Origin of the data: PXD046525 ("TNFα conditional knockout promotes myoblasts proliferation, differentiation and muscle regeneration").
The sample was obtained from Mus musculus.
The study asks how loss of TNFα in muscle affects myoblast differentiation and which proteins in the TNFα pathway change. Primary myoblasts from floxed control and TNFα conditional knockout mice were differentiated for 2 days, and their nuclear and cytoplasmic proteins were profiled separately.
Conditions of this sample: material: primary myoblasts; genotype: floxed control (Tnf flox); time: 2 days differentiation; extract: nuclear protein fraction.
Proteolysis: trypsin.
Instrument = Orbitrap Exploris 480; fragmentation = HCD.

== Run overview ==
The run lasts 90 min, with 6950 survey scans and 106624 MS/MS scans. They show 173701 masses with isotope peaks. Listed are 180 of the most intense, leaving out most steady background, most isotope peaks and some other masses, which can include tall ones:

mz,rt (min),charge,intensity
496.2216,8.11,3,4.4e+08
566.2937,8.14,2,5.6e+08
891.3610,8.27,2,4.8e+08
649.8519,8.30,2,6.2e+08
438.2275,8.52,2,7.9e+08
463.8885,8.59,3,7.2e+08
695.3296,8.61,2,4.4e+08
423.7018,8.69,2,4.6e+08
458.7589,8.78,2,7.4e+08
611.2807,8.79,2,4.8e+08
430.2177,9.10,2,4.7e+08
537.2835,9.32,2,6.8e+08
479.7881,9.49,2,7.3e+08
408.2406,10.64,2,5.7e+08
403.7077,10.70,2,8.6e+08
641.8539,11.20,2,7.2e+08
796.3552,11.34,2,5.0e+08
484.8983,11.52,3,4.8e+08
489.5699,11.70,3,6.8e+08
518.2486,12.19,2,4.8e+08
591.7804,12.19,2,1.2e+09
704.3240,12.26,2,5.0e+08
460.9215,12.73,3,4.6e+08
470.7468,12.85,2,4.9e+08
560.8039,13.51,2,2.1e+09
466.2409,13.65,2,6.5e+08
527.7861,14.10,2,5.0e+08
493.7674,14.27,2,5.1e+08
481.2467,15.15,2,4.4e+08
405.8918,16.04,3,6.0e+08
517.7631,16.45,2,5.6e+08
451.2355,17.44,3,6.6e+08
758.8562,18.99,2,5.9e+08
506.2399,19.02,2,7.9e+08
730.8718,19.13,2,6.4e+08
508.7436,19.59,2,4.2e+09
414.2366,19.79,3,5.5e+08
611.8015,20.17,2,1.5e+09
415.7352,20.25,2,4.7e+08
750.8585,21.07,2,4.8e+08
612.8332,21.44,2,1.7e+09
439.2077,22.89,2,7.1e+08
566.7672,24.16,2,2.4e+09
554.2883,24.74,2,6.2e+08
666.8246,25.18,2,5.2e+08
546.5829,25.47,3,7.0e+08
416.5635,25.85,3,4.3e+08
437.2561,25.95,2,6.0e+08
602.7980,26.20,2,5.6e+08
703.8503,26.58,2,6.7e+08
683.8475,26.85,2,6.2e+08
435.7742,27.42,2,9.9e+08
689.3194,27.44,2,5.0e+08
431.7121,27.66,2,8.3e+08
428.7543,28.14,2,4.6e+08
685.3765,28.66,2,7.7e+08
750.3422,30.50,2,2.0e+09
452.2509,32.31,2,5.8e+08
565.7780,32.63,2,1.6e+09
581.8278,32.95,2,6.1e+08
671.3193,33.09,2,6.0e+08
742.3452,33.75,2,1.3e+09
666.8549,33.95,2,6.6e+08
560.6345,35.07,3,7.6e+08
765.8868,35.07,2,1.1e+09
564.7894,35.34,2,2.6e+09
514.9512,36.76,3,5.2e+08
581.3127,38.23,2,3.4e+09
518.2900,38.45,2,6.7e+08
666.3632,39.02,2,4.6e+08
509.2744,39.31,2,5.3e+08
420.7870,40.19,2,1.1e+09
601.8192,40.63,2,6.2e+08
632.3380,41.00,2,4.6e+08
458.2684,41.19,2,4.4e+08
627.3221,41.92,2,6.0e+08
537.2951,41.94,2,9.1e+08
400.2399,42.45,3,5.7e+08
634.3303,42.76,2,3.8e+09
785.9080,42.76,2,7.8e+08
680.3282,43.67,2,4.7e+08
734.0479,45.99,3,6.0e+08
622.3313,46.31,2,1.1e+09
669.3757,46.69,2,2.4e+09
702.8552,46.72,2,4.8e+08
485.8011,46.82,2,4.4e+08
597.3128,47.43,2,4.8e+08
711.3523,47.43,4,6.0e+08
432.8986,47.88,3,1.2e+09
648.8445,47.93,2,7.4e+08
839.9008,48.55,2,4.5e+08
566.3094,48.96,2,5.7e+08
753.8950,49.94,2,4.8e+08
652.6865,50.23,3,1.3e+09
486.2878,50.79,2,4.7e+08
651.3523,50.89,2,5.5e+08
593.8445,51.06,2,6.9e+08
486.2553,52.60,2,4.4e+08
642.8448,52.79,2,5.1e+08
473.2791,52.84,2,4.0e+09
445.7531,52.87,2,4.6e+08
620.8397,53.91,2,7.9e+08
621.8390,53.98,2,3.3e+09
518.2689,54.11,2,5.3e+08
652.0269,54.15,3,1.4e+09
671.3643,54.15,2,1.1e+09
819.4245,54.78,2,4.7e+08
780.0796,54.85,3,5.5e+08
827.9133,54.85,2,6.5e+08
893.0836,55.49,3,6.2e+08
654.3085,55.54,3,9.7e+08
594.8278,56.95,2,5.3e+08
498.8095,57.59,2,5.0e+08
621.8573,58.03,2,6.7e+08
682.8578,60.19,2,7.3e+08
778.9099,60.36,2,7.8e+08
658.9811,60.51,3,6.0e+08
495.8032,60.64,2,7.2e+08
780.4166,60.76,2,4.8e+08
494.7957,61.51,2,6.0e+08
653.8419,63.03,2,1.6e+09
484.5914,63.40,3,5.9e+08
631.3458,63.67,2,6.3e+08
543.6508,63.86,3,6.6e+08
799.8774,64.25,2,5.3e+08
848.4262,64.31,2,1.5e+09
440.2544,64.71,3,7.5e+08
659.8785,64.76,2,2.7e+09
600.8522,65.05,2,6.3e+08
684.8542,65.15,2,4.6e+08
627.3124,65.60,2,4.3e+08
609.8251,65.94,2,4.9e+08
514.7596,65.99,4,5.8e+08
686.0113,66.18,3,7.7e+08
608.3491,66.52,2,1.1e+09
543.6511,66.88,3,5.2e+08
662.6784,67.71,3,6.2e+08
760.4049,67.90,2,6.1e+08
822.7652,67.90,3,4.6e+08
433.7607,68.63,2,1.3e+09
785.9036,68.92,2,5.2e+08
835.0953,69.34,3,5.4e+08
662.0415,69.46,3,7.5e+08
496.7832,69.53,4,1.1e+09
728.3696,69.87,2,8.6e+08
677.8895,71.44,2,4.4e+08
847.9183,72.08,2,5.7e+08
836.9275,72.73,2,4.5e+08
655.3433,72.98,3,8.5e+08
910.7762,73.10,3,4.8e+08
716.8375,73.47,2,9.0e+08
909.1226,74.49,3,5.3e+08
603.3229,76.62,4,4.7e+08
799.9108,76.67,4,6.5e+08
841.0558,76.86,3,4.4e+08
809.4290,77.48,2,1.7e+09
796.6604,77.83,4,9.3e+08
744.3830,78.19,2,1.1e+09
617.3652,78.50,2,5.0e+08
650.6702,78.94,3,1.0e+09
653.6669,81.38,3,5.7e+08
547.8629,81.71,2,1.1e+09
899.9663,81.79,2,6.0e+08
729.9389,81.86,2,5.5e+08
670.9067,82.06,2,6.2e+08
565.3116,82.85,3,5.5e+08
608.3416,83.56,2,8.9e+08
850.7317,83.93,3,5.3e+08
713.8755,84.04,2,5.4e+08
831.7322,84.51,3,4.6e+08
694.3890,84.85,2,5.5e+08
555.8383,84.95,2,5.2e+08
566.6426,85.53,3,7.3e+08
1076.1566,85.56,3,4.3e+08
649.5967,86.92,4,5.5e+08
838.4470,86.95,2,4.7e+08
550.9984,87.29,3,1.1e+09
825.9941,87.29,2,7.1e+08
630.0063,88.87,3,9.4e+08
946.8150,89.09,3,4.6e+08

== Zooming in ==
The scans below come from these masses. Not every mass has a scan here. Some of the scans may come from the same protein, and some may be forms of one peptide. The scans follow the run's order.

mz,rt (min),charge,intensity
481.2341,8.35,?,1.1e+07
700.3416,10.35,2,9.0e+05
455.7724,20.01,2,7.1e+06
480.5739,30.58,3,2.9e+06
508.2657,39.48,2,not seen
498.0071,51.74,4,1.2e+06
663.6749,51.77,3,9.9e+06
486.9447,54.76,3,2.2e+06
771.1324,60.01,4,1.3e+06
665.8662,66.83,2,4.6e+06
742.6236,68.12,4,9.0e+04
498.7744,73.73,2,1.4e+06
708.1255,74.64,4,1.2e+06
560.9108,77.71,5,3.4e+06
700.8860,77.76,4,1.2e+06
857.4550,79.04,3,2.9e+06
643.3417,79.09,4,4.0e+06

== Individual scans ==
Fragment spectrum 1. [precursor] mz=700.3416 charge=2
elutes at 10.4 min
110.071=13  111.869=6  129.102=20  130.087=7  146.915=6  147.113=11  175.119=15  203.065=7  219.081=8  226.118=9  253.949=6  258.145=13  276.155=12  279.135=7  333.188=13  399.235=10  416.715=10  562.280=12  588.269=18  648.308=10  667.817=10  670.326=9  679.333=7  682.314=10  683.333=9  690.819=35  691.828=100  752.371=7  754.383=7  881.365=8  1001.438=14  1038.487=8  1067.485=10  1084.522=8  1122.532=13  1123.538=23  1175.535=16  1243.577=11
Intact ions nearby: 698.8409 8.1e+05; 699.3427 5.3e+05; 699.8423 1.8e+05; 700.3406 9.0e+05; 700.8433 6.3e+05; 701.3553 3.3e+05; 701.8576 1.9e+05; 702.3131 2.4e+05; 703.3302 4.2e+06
ID: RLEHSEWESAR [confident, 99%]
Source protein: Golgin B1 (Golgb1, E9QAH1)
Assigned peaks: 110.07 imm H; 175.12 y1; 333.19 y3; 399.24 b3; 648.31 y5; 691.83 p-NH3^2; 752.37 b6; 1001.44 y8; 1067.49 b8; 1243.58 y10

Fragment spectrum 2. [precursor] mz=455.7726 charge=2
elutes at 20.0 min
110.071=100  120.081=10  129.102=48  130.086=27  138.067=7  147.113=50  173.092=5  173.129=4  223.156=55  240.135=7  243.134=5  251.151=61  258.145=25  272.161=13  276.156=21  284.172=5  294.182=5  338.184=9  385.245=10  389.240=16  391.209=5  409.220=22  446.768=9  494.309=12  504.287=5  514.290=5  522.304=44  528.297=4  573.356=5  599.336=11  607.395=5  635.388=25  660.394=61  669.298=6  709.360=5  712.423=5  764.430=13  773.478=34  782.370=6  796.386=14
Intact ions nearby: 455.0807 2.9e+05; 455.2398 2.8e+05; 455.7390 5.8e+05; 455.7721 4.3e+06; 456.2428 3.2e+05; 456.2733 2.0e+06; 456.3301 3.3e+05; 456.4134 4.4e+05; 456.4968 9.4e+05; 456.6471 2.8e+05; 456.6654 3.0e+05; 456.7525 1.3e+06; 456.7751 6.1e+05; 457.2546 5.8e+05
ID: HLSAILEK [confident, 99%]
Source protein: Golgin B1 (Golgb1, E9QAH1)
Assigned peaks: 110.07 imm H; 129.10 y1-H2O; 130.09 y1-NH3; 147.11 y1; 223.16 a2; 243.13 internal-LE; 251.15 b2; 258.15 y2-H2O; 272.16 internal-LSA; 276.16 y2; 338.18 b3; 385.25 internal-LSAI; 389.24 y3; 391.21 b4-H2O; 409.22 b4; 446.77 p-H2O^2; 494.31 a5; 522.30 b5; 573.36 y5; 607.40 a6; 635.39 b6; 660.39 y6; 764.43 b7; 773.48 y7

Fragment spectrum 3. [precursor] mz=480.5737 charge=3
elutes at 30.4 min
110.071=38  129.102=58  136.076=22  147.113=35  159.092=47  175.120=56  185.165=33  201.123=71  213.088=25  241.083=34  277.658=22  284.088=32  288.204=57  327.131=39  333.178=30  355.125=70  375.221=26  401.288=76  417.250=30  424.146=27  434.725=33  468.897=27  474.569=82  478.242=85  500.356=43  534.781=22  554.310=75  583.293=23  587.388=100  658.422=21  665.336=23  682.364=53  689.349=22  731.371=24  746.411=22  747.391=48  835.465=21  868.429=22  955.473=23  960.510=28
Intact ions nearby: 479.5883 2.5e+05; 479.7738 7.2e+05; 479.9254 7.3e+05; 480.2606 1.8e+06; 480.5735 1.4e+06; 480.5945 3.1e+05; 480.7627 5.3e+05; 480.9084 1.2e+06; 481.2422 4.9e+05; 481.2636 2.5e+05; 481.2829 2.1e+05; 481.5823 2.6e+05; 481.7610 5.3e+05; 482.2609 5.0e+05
ID: QENLSWQHELR [confident, 99%]
Source protein: Golgin B1 (Golgb1, E9QAH1)
Assigned peaks: 110.07 imm H; 159.09 imm W; 175.12 y1; 201.12 internal-LS; 241.08 b2-NH3; 277.66 y4^2; 288.20 y2; 333.18 y5-NH3^2; 355.13 b3-NH3; 417.25 y3; 434.73 y6^2; 474.57 p-H2O^3; 478.24 y7^2; 534.78 y8^2; 554.31 y4; 583.29 y9-NH3^2; 665.34 y5-NH3; 682.36 y5; 868.43 y6; 955.47 y7

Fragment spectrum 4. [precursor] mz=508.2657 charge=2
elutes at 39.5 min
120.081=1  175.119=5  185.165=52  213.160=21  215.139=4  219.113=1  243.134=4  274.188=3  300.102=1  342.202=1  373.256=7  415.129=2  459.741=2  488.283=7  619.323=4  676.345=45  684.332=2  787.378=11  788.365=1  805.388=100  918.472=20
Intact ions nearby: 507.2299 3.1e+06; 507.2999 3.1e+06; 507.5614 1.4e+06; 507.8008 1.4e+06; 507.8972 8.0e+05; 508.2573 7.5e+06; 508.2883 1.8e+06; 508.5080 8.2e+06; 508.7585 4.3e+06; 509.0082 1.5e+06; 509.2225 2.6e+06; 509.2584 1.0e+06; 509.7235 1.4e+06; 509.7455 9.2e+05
ID: FALPEEGPR [probable, 90%]
Source protein: Next to BRCA1 gene 1 protein (Nbr1, P97432)
Assigned peaks: 120.08 imm F; 175.12 y1; 219.11 b2; 684.33 y6

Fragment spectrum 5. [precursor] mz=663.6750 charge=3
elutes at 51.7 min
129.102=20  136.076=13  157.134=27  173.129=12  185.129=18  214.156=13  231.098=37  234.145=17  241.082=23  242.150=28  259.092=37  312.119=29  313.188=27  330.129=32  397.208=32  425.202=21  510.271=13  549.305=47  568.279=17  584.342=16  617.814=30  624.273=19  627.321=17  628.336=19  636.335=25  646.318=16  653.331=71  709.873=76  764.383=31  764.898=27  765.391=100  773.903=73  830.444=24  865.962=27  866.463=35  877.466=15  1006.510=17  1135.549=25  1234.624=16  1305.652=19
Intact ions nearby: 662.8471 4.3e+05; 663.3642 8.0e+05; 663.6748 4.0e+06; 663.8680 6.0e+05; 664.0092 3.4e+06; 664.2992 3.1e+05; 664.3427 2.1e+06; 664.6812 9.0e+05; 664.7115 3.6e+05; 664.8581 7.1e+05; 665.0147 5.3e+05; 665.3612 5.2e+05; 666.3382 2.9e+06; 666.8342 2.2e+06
ID: EEAIQLAVEELHQQHSK [confident, 99%]
Source protein: Golgin B1 (Golgb1, E9QAH1)
Assigned peaks: 129.10 y1-H2O; 157.13 internal-AI-CO; 185.13 internal-AI; 214.16 internal-IQ-CO; 231.10 a2; 234.15 y2; 241.08 b2-H2O; 242.15 internal-IQ; 259.09 b2; 312.12 b3-H2O; 313.19 internal-AIQ; 330.13 b3; 425.20 b4-H2O; 568.28 y9^2; 617.81 y10^2; 627.32 y5; 653.33 y11^2; 709.87 y12^2; 764.38 y6; 764.90 y13-H2O^2; 765.39 y13-NH3^2; 773.90 y13^2; 830.44 y14^2; 865.96 y15^2; 866.46 y15^2+i; 877.47 y7; 1006.51 y8; 1135.55 y9; 1234.62 y10; 1305.65 y11

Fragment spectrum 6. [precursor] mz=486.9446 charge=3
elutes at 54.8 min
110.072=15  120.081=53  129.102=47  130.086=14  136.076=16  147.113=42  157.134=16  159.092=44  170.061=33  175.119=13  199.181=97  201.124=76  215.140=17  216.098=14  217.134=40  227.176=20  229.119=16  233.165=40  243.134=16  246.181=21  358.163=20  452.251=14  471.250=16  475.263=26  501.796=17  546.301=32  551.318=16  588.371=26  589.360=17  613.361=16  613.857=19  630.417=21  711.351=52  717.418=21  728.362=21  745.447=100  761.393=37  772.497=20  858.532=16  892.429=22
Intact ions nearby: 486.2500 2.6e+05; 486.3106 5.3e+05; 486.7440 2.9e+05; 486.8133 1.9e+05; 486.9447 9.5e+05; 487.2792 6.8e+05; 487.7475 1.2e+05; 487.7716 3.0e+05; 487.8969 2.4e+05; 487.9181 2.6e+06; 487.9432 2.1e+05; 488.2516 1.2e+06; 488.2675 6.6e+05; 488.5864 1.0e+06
ID: TNQLTEALEAIKK [probable, 90%]
Source protein: Golgin B1 (Golgb1, E9QAH1)
Assigned peaks: 129.10 y1-H2O; 130.09 y1-NH3; 147.11 y1; 216.10 b2; 501.80 y9^2; 588.37 y5; 613.36 y11-H2O^2; 613.86 y11-NH3^2; 772.50 y7
Probably co-isolated: DIELVMSQANVSR, charge 3, m/z 487.92; its peaks: 175.12 y1; 229.12 b2; 358.16 b3; 475.26 y4; 546.30 y5; 761.39 y7; 892.43 y8

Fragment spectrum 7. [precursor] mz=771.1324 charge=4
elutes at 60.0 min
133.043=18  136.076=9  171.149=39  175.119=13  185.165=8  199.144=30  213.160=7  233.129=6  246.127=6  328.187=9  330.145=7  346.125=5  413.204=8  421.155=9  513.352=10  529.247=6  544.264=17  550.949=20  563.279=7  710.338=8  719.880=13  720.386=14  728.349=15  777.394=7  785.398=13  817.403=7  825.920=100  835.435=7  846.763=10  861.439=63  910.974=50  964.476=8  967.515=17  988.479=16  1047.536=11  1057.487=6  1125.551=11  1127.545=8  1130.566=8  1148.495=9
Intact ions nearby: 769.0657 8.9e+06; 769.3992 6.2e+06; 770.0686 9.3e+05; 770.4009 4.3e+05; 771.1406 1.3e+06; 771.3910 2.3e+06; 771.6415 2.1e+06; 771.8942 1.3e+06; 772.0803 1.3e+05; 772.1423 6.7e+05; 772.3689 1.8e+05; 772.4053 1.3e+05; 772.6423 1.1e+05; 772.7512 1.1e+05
ID: VVETDPSPYC[Carbamidomethyl]IVAPDTVIHC[Carbamidomethyl]EGEPIKR [confident, 99%]
Source protein: Transitional endoplasmic reticulum ATPase (Vcp, Q01853)
Assigned peaks: 133.04 imm C(cam); 136.08 imm Y; 171.15 a2; 175.12 y1; 185.17 internal-IV-CO; 199.14 b2; 213.16 internal-IV; 328.19 b3; 346.13 internal-ETD; 413.20 internal-PDTV; 421.16 internal-PYC[Carbamidomethyl]; 513.35 y4; 544.26 b5; 550.95 y14^3; 563.28 y9^2; 710.34 b7-H2O; 719.88 y12^2; 720.39 y12^2+i; 728.35 b7; 777.39 y13^2; 785.40 y20^3; 817.40 y14-NH3^2; 825.92 y14^2; 846.76 y22^3; 861.44 y15^2; 910.97 y16^2; 967.52 y17^2; 1047.54 y18^2; 1125.55 y9; 1148.50 b10

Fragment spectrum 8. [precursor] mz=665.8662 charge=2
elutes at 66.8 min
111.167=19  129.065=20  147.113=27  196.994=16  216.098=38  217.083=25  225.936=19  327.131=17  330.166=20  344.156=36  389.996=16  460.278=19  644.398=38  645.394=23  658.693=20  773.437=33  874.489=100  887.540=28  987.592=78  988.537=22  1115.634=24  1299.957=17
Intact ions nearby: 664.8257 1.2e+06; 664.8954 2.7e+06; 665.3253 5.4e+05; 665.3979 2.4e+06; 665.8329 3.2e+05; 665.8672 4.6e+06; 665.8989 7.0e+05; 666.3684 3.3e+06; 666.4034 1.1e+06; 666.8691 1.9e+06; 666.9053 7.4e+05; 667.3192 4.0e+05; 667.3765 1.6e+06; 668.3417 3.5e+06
Compared with scan 6, the neutral mass is about 128.09 Da lighter. The peaks in common include scan 6's b2 and y1. Shifted by that mass: scan 6's y5 to 460.28 (y4 here), y7 to 644.40 (y6 here).
ID: TNQLTEALEAIK [confident, 99%]
Source protein: Golgin B1 (Golgb1, E9QAH1)
Assigned peaks: 147.11 y1; 216.10 b2; 327.13 b3-NH3; 344.16 b3; 460.28 y4; 644.40 y6; 773.44 y7; 874.49 y8; 1115.63 y10

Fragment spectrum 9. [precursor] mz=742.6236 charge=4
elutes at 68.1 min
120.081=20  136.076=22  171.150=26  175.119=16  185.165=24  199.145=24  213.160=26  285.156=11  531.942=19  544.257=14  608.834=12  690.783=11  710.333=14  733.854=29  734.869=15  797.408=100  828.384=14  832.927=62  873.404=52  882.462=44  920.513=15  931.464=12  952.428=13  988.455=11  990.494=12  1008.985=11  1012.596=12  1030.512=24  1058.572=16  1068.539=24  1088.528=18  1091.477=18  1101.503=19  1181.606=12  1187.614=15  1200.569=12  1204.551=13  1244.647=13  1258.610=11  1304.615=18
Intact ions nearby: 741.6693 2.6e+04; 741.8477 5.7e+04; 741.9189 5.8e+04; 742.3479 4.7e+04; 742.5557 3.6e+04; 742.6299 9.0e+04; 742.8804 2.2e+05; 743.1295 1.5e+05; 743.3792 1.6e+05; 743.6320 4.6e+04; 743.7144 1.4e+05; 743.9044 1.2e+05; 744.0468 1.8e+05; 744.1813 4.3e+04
Relative to scan 7, this peptide measures about 114.04 Da lighter. Shared peaks include that scan's b2, b5 and y1.
ID: VVETDPSPYCIVAPDTVIHCEGEPIKR [probable, 90%]
Source protein: Transitional endoplasmic reticulum ATPase (Vcp, Q01853)
Assigned peaks: 136.08 imm Y; 171.15 a2; 175.12 y1; 185.17 internal-IV-CO; 199.15 b2; 213.16 internal-IV; 531.94 y14^3; 544.26 b5; 710.33 b7-H2O; 797.41 y14^2; 832.93 y15^2; 882.46 y16^2; 931.46 y8; 988.46 b9; 990.49 y18^2; 1068.54 y9; 1091.48 b10; 1181.61 y10; 1204.55 b11

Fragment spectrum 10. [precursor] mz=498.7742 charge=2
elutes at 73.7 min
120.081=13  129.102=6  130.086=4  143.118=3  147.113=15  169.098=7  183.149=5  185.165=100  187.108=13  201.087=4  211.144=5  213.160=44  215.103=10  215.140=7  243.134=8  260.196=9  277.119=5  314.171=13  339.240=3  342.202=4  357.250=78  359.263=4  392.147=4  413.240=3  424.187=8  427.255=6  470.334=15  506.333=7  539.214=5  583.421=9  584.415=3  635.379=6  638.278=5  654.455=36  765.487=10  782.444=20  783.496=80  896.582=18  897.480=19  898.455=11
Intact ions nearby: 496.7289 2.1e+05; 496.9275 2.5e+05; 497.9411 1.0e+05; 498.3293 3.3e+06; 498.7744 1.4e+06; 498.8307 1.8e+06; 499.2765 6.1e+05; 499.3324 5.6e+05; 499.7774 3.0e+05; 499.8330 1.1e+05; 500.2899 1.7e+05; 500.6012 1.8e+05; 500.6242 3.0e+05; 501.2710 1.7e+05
ID: VDFEFVLK [confident, 99%]
Source protein: Beta-1,3-galactosyltransferase 6 (B3galt6, Q91Z92)
Assigned peaks: 120.08 imm F; 129.10 y1-H2O; 130.09 y1-NH3; 147.11 y1; 187.11 a2; 215.10 b2; 260.20 y2; 359.26 y3; 392.15 internal-DFE; 424.19 internal-FEF; 506.33 y4; 539.21 internal-DFEF; 635.38 y5; 638.28 b5; 782.44 y6; 897.48 y7
Probably co-isolated: VLEALLPLK, charge 2, m/z 498.33; its peaks: 213.16 b2; 342.20 b3; 357.25 y3; 413.24 b4; 470.33 y4; 583.42 y5; 654.46 y6; 783.50 y7; 896.58 y8

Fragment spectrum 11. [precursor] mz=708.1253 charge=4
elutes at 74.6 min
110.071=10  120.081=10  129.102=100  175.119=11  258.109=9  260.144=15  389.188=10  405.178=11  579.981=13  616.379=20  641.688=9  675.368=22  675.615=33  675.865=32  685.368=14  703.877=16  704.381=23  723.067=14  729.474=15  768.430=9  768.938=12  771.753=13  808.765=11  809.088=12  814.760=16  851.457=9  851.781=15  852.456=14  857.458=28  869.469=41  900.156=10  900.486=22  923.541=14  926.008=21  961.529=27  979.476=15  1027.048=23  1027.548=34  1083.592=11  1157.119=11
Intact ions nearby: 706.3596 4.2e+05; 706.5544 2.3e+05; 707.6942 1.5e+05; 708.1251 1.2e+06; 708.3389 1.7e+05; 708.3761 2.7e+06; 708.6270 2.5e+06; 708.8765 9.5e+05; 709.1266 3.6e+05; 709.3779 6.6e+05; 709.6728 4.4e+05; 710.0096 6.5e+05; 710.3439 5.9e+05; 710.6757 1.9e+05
ID: MKEQFLMAISDKDQQLGHLQSLLR [confident, 99%]
Source protein: Golgin B1 (Golgb1, E9QAH1)
Assigned peaks: 110.07 imm H; 120.08 imm F; 175.12 y1; 258.11 internal-EQ; 260.14 b2; 389.19 b3; 405.18 internal-EQF; 579.98 y15^3; 616.38 y5; 675.37 y23^4; 675.62 y23^4+i; 675.87 y23^4+2i; 703.88 p-NH3^4; 704.38 y12^2; 729.47 y6; 768.43 y13^2; 768.94 y13^2+i; 771.75 y20^3; 857.46 y22^3; 869.47 y15^2; 900.16 y23^3; 900.49 y23^3+i; 923.54 y8; 926.01 y16^2; 961.53 y17^2; 979.48 b8; 1027.05 y18^2; 1027.55 y18^2+i; 1083.59 y19^2; 1157.12 y20^2

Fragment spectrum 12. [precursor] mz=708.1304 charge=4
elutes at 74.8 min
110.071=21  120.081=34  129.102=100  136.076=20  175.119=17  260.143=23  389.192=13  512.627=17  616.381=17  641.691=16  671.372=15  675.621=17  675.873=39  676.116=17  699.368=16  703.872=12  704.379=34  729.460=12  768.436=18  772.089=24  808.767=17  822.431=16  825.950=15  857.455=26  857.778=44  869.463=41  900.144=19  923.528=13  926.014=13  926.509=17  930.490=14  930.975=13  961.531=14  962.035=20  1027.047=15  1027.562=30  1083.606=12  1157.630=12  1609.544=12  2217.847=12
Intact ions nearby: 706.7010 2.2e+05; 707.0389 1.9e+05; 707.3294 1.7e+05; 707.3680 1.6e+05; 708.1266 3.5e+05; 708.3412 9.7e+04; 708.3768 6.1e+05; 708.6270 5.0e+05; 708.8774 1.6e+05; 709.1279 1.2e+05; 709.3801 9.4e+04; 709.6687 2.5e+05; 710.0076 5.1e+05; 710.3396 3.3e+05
Same precursor as scan 11 and at about the same time. Recurring here: scan 11's y13^2, y15^2, y16^2, y17^2, y18^2, y19^2, y22^3 and y23^3.
ID: MKEQFLMAISDKDQQLGHLQSLLR [probable, 90%]
Source protein: Golgin B1 (Golgb1, E9QAH1)
Assigned peaks: 110.07 imm H; 120.08 imm F; 175.12 y1; 260.14 b2; 389.19 b3; 512.63 y13^3; 616.38 y5; 703.87 p-NH3^4; 704.38 y12^2; 729.46 y6; 768.44 y13^2; 825.95 y14^2; 857.46 y22^3; 869.46 y15^2; 900.14 y23^3; 923.53 y8; 926.01 y16^2; 926.51 y16^2+i; 961.53 y17^2; 962.04 y17^2+i; 1027.05 y18^2; 1083.61 y19^2

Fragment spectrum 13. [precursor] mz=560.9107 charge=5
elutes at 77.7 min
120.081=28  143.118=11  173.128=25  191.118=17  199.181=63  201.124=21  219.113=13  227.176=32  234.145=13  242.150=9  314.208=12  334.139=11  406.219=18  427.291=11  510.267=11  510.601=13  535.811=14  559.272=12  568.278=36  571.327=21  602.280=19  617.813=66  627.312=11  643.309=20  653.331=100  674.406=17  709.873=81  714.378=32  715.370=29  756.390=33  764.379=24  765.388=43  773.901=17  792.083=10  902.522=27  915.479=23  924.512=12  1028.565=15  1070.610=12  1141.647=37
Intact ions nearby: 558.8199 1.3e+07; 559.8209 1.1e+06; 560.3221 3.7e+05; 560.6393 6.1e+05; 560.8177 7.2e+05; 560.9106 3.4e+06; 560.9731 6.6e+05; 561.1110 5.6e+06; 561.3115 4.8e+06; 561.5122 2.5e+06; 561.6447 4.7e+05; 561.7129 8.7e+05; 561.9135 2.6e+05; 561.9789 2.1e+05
Against scan 5, the neutral mass is about 811.51 Da heavier. The peaks in common include scan 5's y2, y6, y9^2, y10^2, y11^2, y12^2 and y13^2. Moved by the same mass: that scan's b2 to 1070.61 (b10 here), b3 to 1141.65 (b11 here).
ID: IISLLSGKEEAIQLAVEELHQQHSK [confident, 99%]
Source protein: Golgin B1 (Golgb1, E9QAH1)
Assigned peaks: 173.13 internal-IS-CO; 199.18 a2; 201.12 internal-IS; 227.18 b2; 234.15 y2; 242.15 internal-IQ; 314.21 b3; 427.29 b4; 535.81 b10^2; 559.27 y9-H2O^2; 568.28 y9^2; 571.33 b11^2; 617.81 y10^2; 653.33 y11^2; 709.87 y12^2; 764.38 y6; 765.39 y13-NH3^2; 773.90 y13^2; 792.08 y21^3; 1070.61 b10; 1141.65 b11

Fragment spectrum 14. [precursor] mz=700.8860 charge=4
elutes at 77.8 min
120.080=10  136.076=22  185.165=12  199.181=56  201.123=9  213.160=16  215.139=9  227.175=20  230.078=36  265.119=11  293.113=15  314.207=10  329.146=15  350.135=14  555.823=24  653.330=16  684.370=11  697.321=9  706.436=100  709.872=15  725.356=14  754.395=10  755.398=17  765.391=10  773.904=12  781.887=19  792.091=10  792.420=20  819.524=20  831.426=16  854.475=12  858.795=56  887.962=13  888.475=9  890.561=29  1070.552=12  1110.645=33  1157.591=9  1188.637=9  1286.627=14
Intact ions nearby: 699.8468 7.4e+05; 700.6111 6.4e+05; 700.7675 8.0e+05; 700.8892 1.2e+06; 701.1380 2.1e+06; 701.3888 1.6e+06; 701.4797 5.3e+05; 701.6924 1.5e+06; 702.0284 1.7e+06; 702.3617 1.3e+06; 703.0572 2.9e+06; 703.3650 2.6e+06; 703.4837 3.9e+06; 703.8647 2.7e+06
Same neutral mass as scan 13, at another charge and at about the same time. The peaks in common include scan 13's b2, b3, y11^2, y12^2, y13^2 and y21^3.
ID: IISLLSGKEEAIQLAVEELHQQHSK [probable, 90%]
Source protein: Golgin B1 (Golgb1, E9QAH1)
Assigned peaks: 199.18 a2; 227.18 b2; 314.21 b3; 653.33 y11^2; 709.87 y12^2; 754.40 y20^3; 765.39 y13-NH3^2; 773.90 y13^2; 792.09 y21^3; 792.42 y21^3+i; 858.80 y23^3

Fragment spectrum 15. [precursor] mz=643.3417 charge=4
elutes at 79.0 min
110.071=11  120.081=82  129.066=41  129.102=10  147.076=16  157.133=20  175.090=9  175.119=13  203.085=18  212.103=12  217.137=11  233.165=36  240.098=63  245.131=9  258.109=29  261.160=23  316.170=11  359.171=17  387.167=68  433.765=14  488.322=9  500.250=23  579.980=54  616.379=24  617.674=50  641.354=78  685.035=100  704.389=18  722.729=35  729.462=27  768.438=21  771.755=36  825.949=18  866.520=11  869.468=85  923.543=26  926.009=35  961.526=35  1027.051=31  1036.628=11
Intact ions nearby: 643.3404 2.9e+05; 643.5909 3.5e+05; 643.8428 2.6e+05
Against scan 11, this peptide measures about 259.13 Da lighter. Recurring here: scan 11's y12^2, y13^2, y15^2, y15^3, y16^2, y17^2, y18^2 and y20^3.
ID: EQFLMAISDKDQQLGHLQSLLR [confident, 99%]
Source protein: Golgin B1 (Golgb1, E9QAH1)
Assigned peaks: 110.07 imm H; 120.08 imm F; 175.09 internal-MA-CO; 175.12 y1; 203.09 internal-MA; 217.14 internal-LM-CO; 233.17 internal-FL-CO; 240.10 b2-H2O; 245.13 internal-LM; 258.11 b2; 261.16 internal-FL; 316.17 internal-LMA; 387.17 b3-H2O; 433.77 y7^2; 488.32 y4; 500.25 b4-H2O; 579.98 y15^3; 616.38 y5; 617.67 y16^3; 641.35 y17^3; 685.04 y18^3; 704.39 y12^2; 722.73 y19^3; 729.46 y6; 768.44 y13^2; 771.76 y20^3; 825.95 y14^2; 866.52 y7; 869.47 y15^2; 923.54 y8; 926.01 y16^2; 961.53 y17^2; 1027.05 y18^2; 1036.63 y9

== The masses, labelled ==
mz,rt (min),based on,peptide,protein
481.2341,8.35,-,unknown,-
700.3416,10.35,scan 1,RLEHSEWESAR,Golgb1
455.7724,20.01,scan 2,HLSAILEK,Golgb1
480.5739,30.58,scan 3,QENLSWQHELR,Golgb1
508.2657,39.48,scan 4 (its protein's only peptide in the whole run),FALPEEGPR,Nbr1 (rests on one peptide)
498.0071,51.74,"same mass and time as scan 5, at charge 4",EEAIQLAVEELHQQHSK,Golgb1
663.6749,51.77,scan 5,EEAIQLAVEELHQQHSK,Golgb1
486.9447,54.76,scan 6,TNQLTEALEAIKK,Golgb1
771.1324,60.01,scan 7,VVETDPSPYC[Carbamidomethyl]IVAPDTVIHC[Carbamidomethyl]EGEPIKR,Vcp
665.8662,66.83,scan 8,TNQLTEALEAIK,Golgb1
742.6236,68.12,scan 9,VVETDPSPYCIVAPDTVIHCEGEPIKR,Vcp
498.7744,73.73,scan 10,VDFEFVLK,B3galt6
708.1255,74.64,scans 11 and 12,MKEQFLMAISDKDQQLGHLQSLLR,Golgb1
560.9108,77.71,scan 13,IISLLSGKEEAIQLAVEELHQQHSK,Golgb1
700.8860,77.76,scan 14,IISLLSGKEEAIQLAVEELHQQHSK,Golgb1
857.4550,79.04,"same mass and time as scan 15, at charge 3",EQFLMAISDKDQQLGHLQSLLR,Golgb1
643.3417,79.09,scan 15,EQFLMAISDKDQQLGHLQSLLR,Golgb1

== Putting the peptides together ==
- Scans 1, 2, 3, 5, 6, 8, 11, 12, 13, 14 and 15: 9 peptides of Golgin B1 (Golgb1, E9QAH1). These scans cover residues 2331-2355, 2385-2397, 2434-2441, 2879-2889, 2905-2928 and 3118-3128 of its 3197 residues.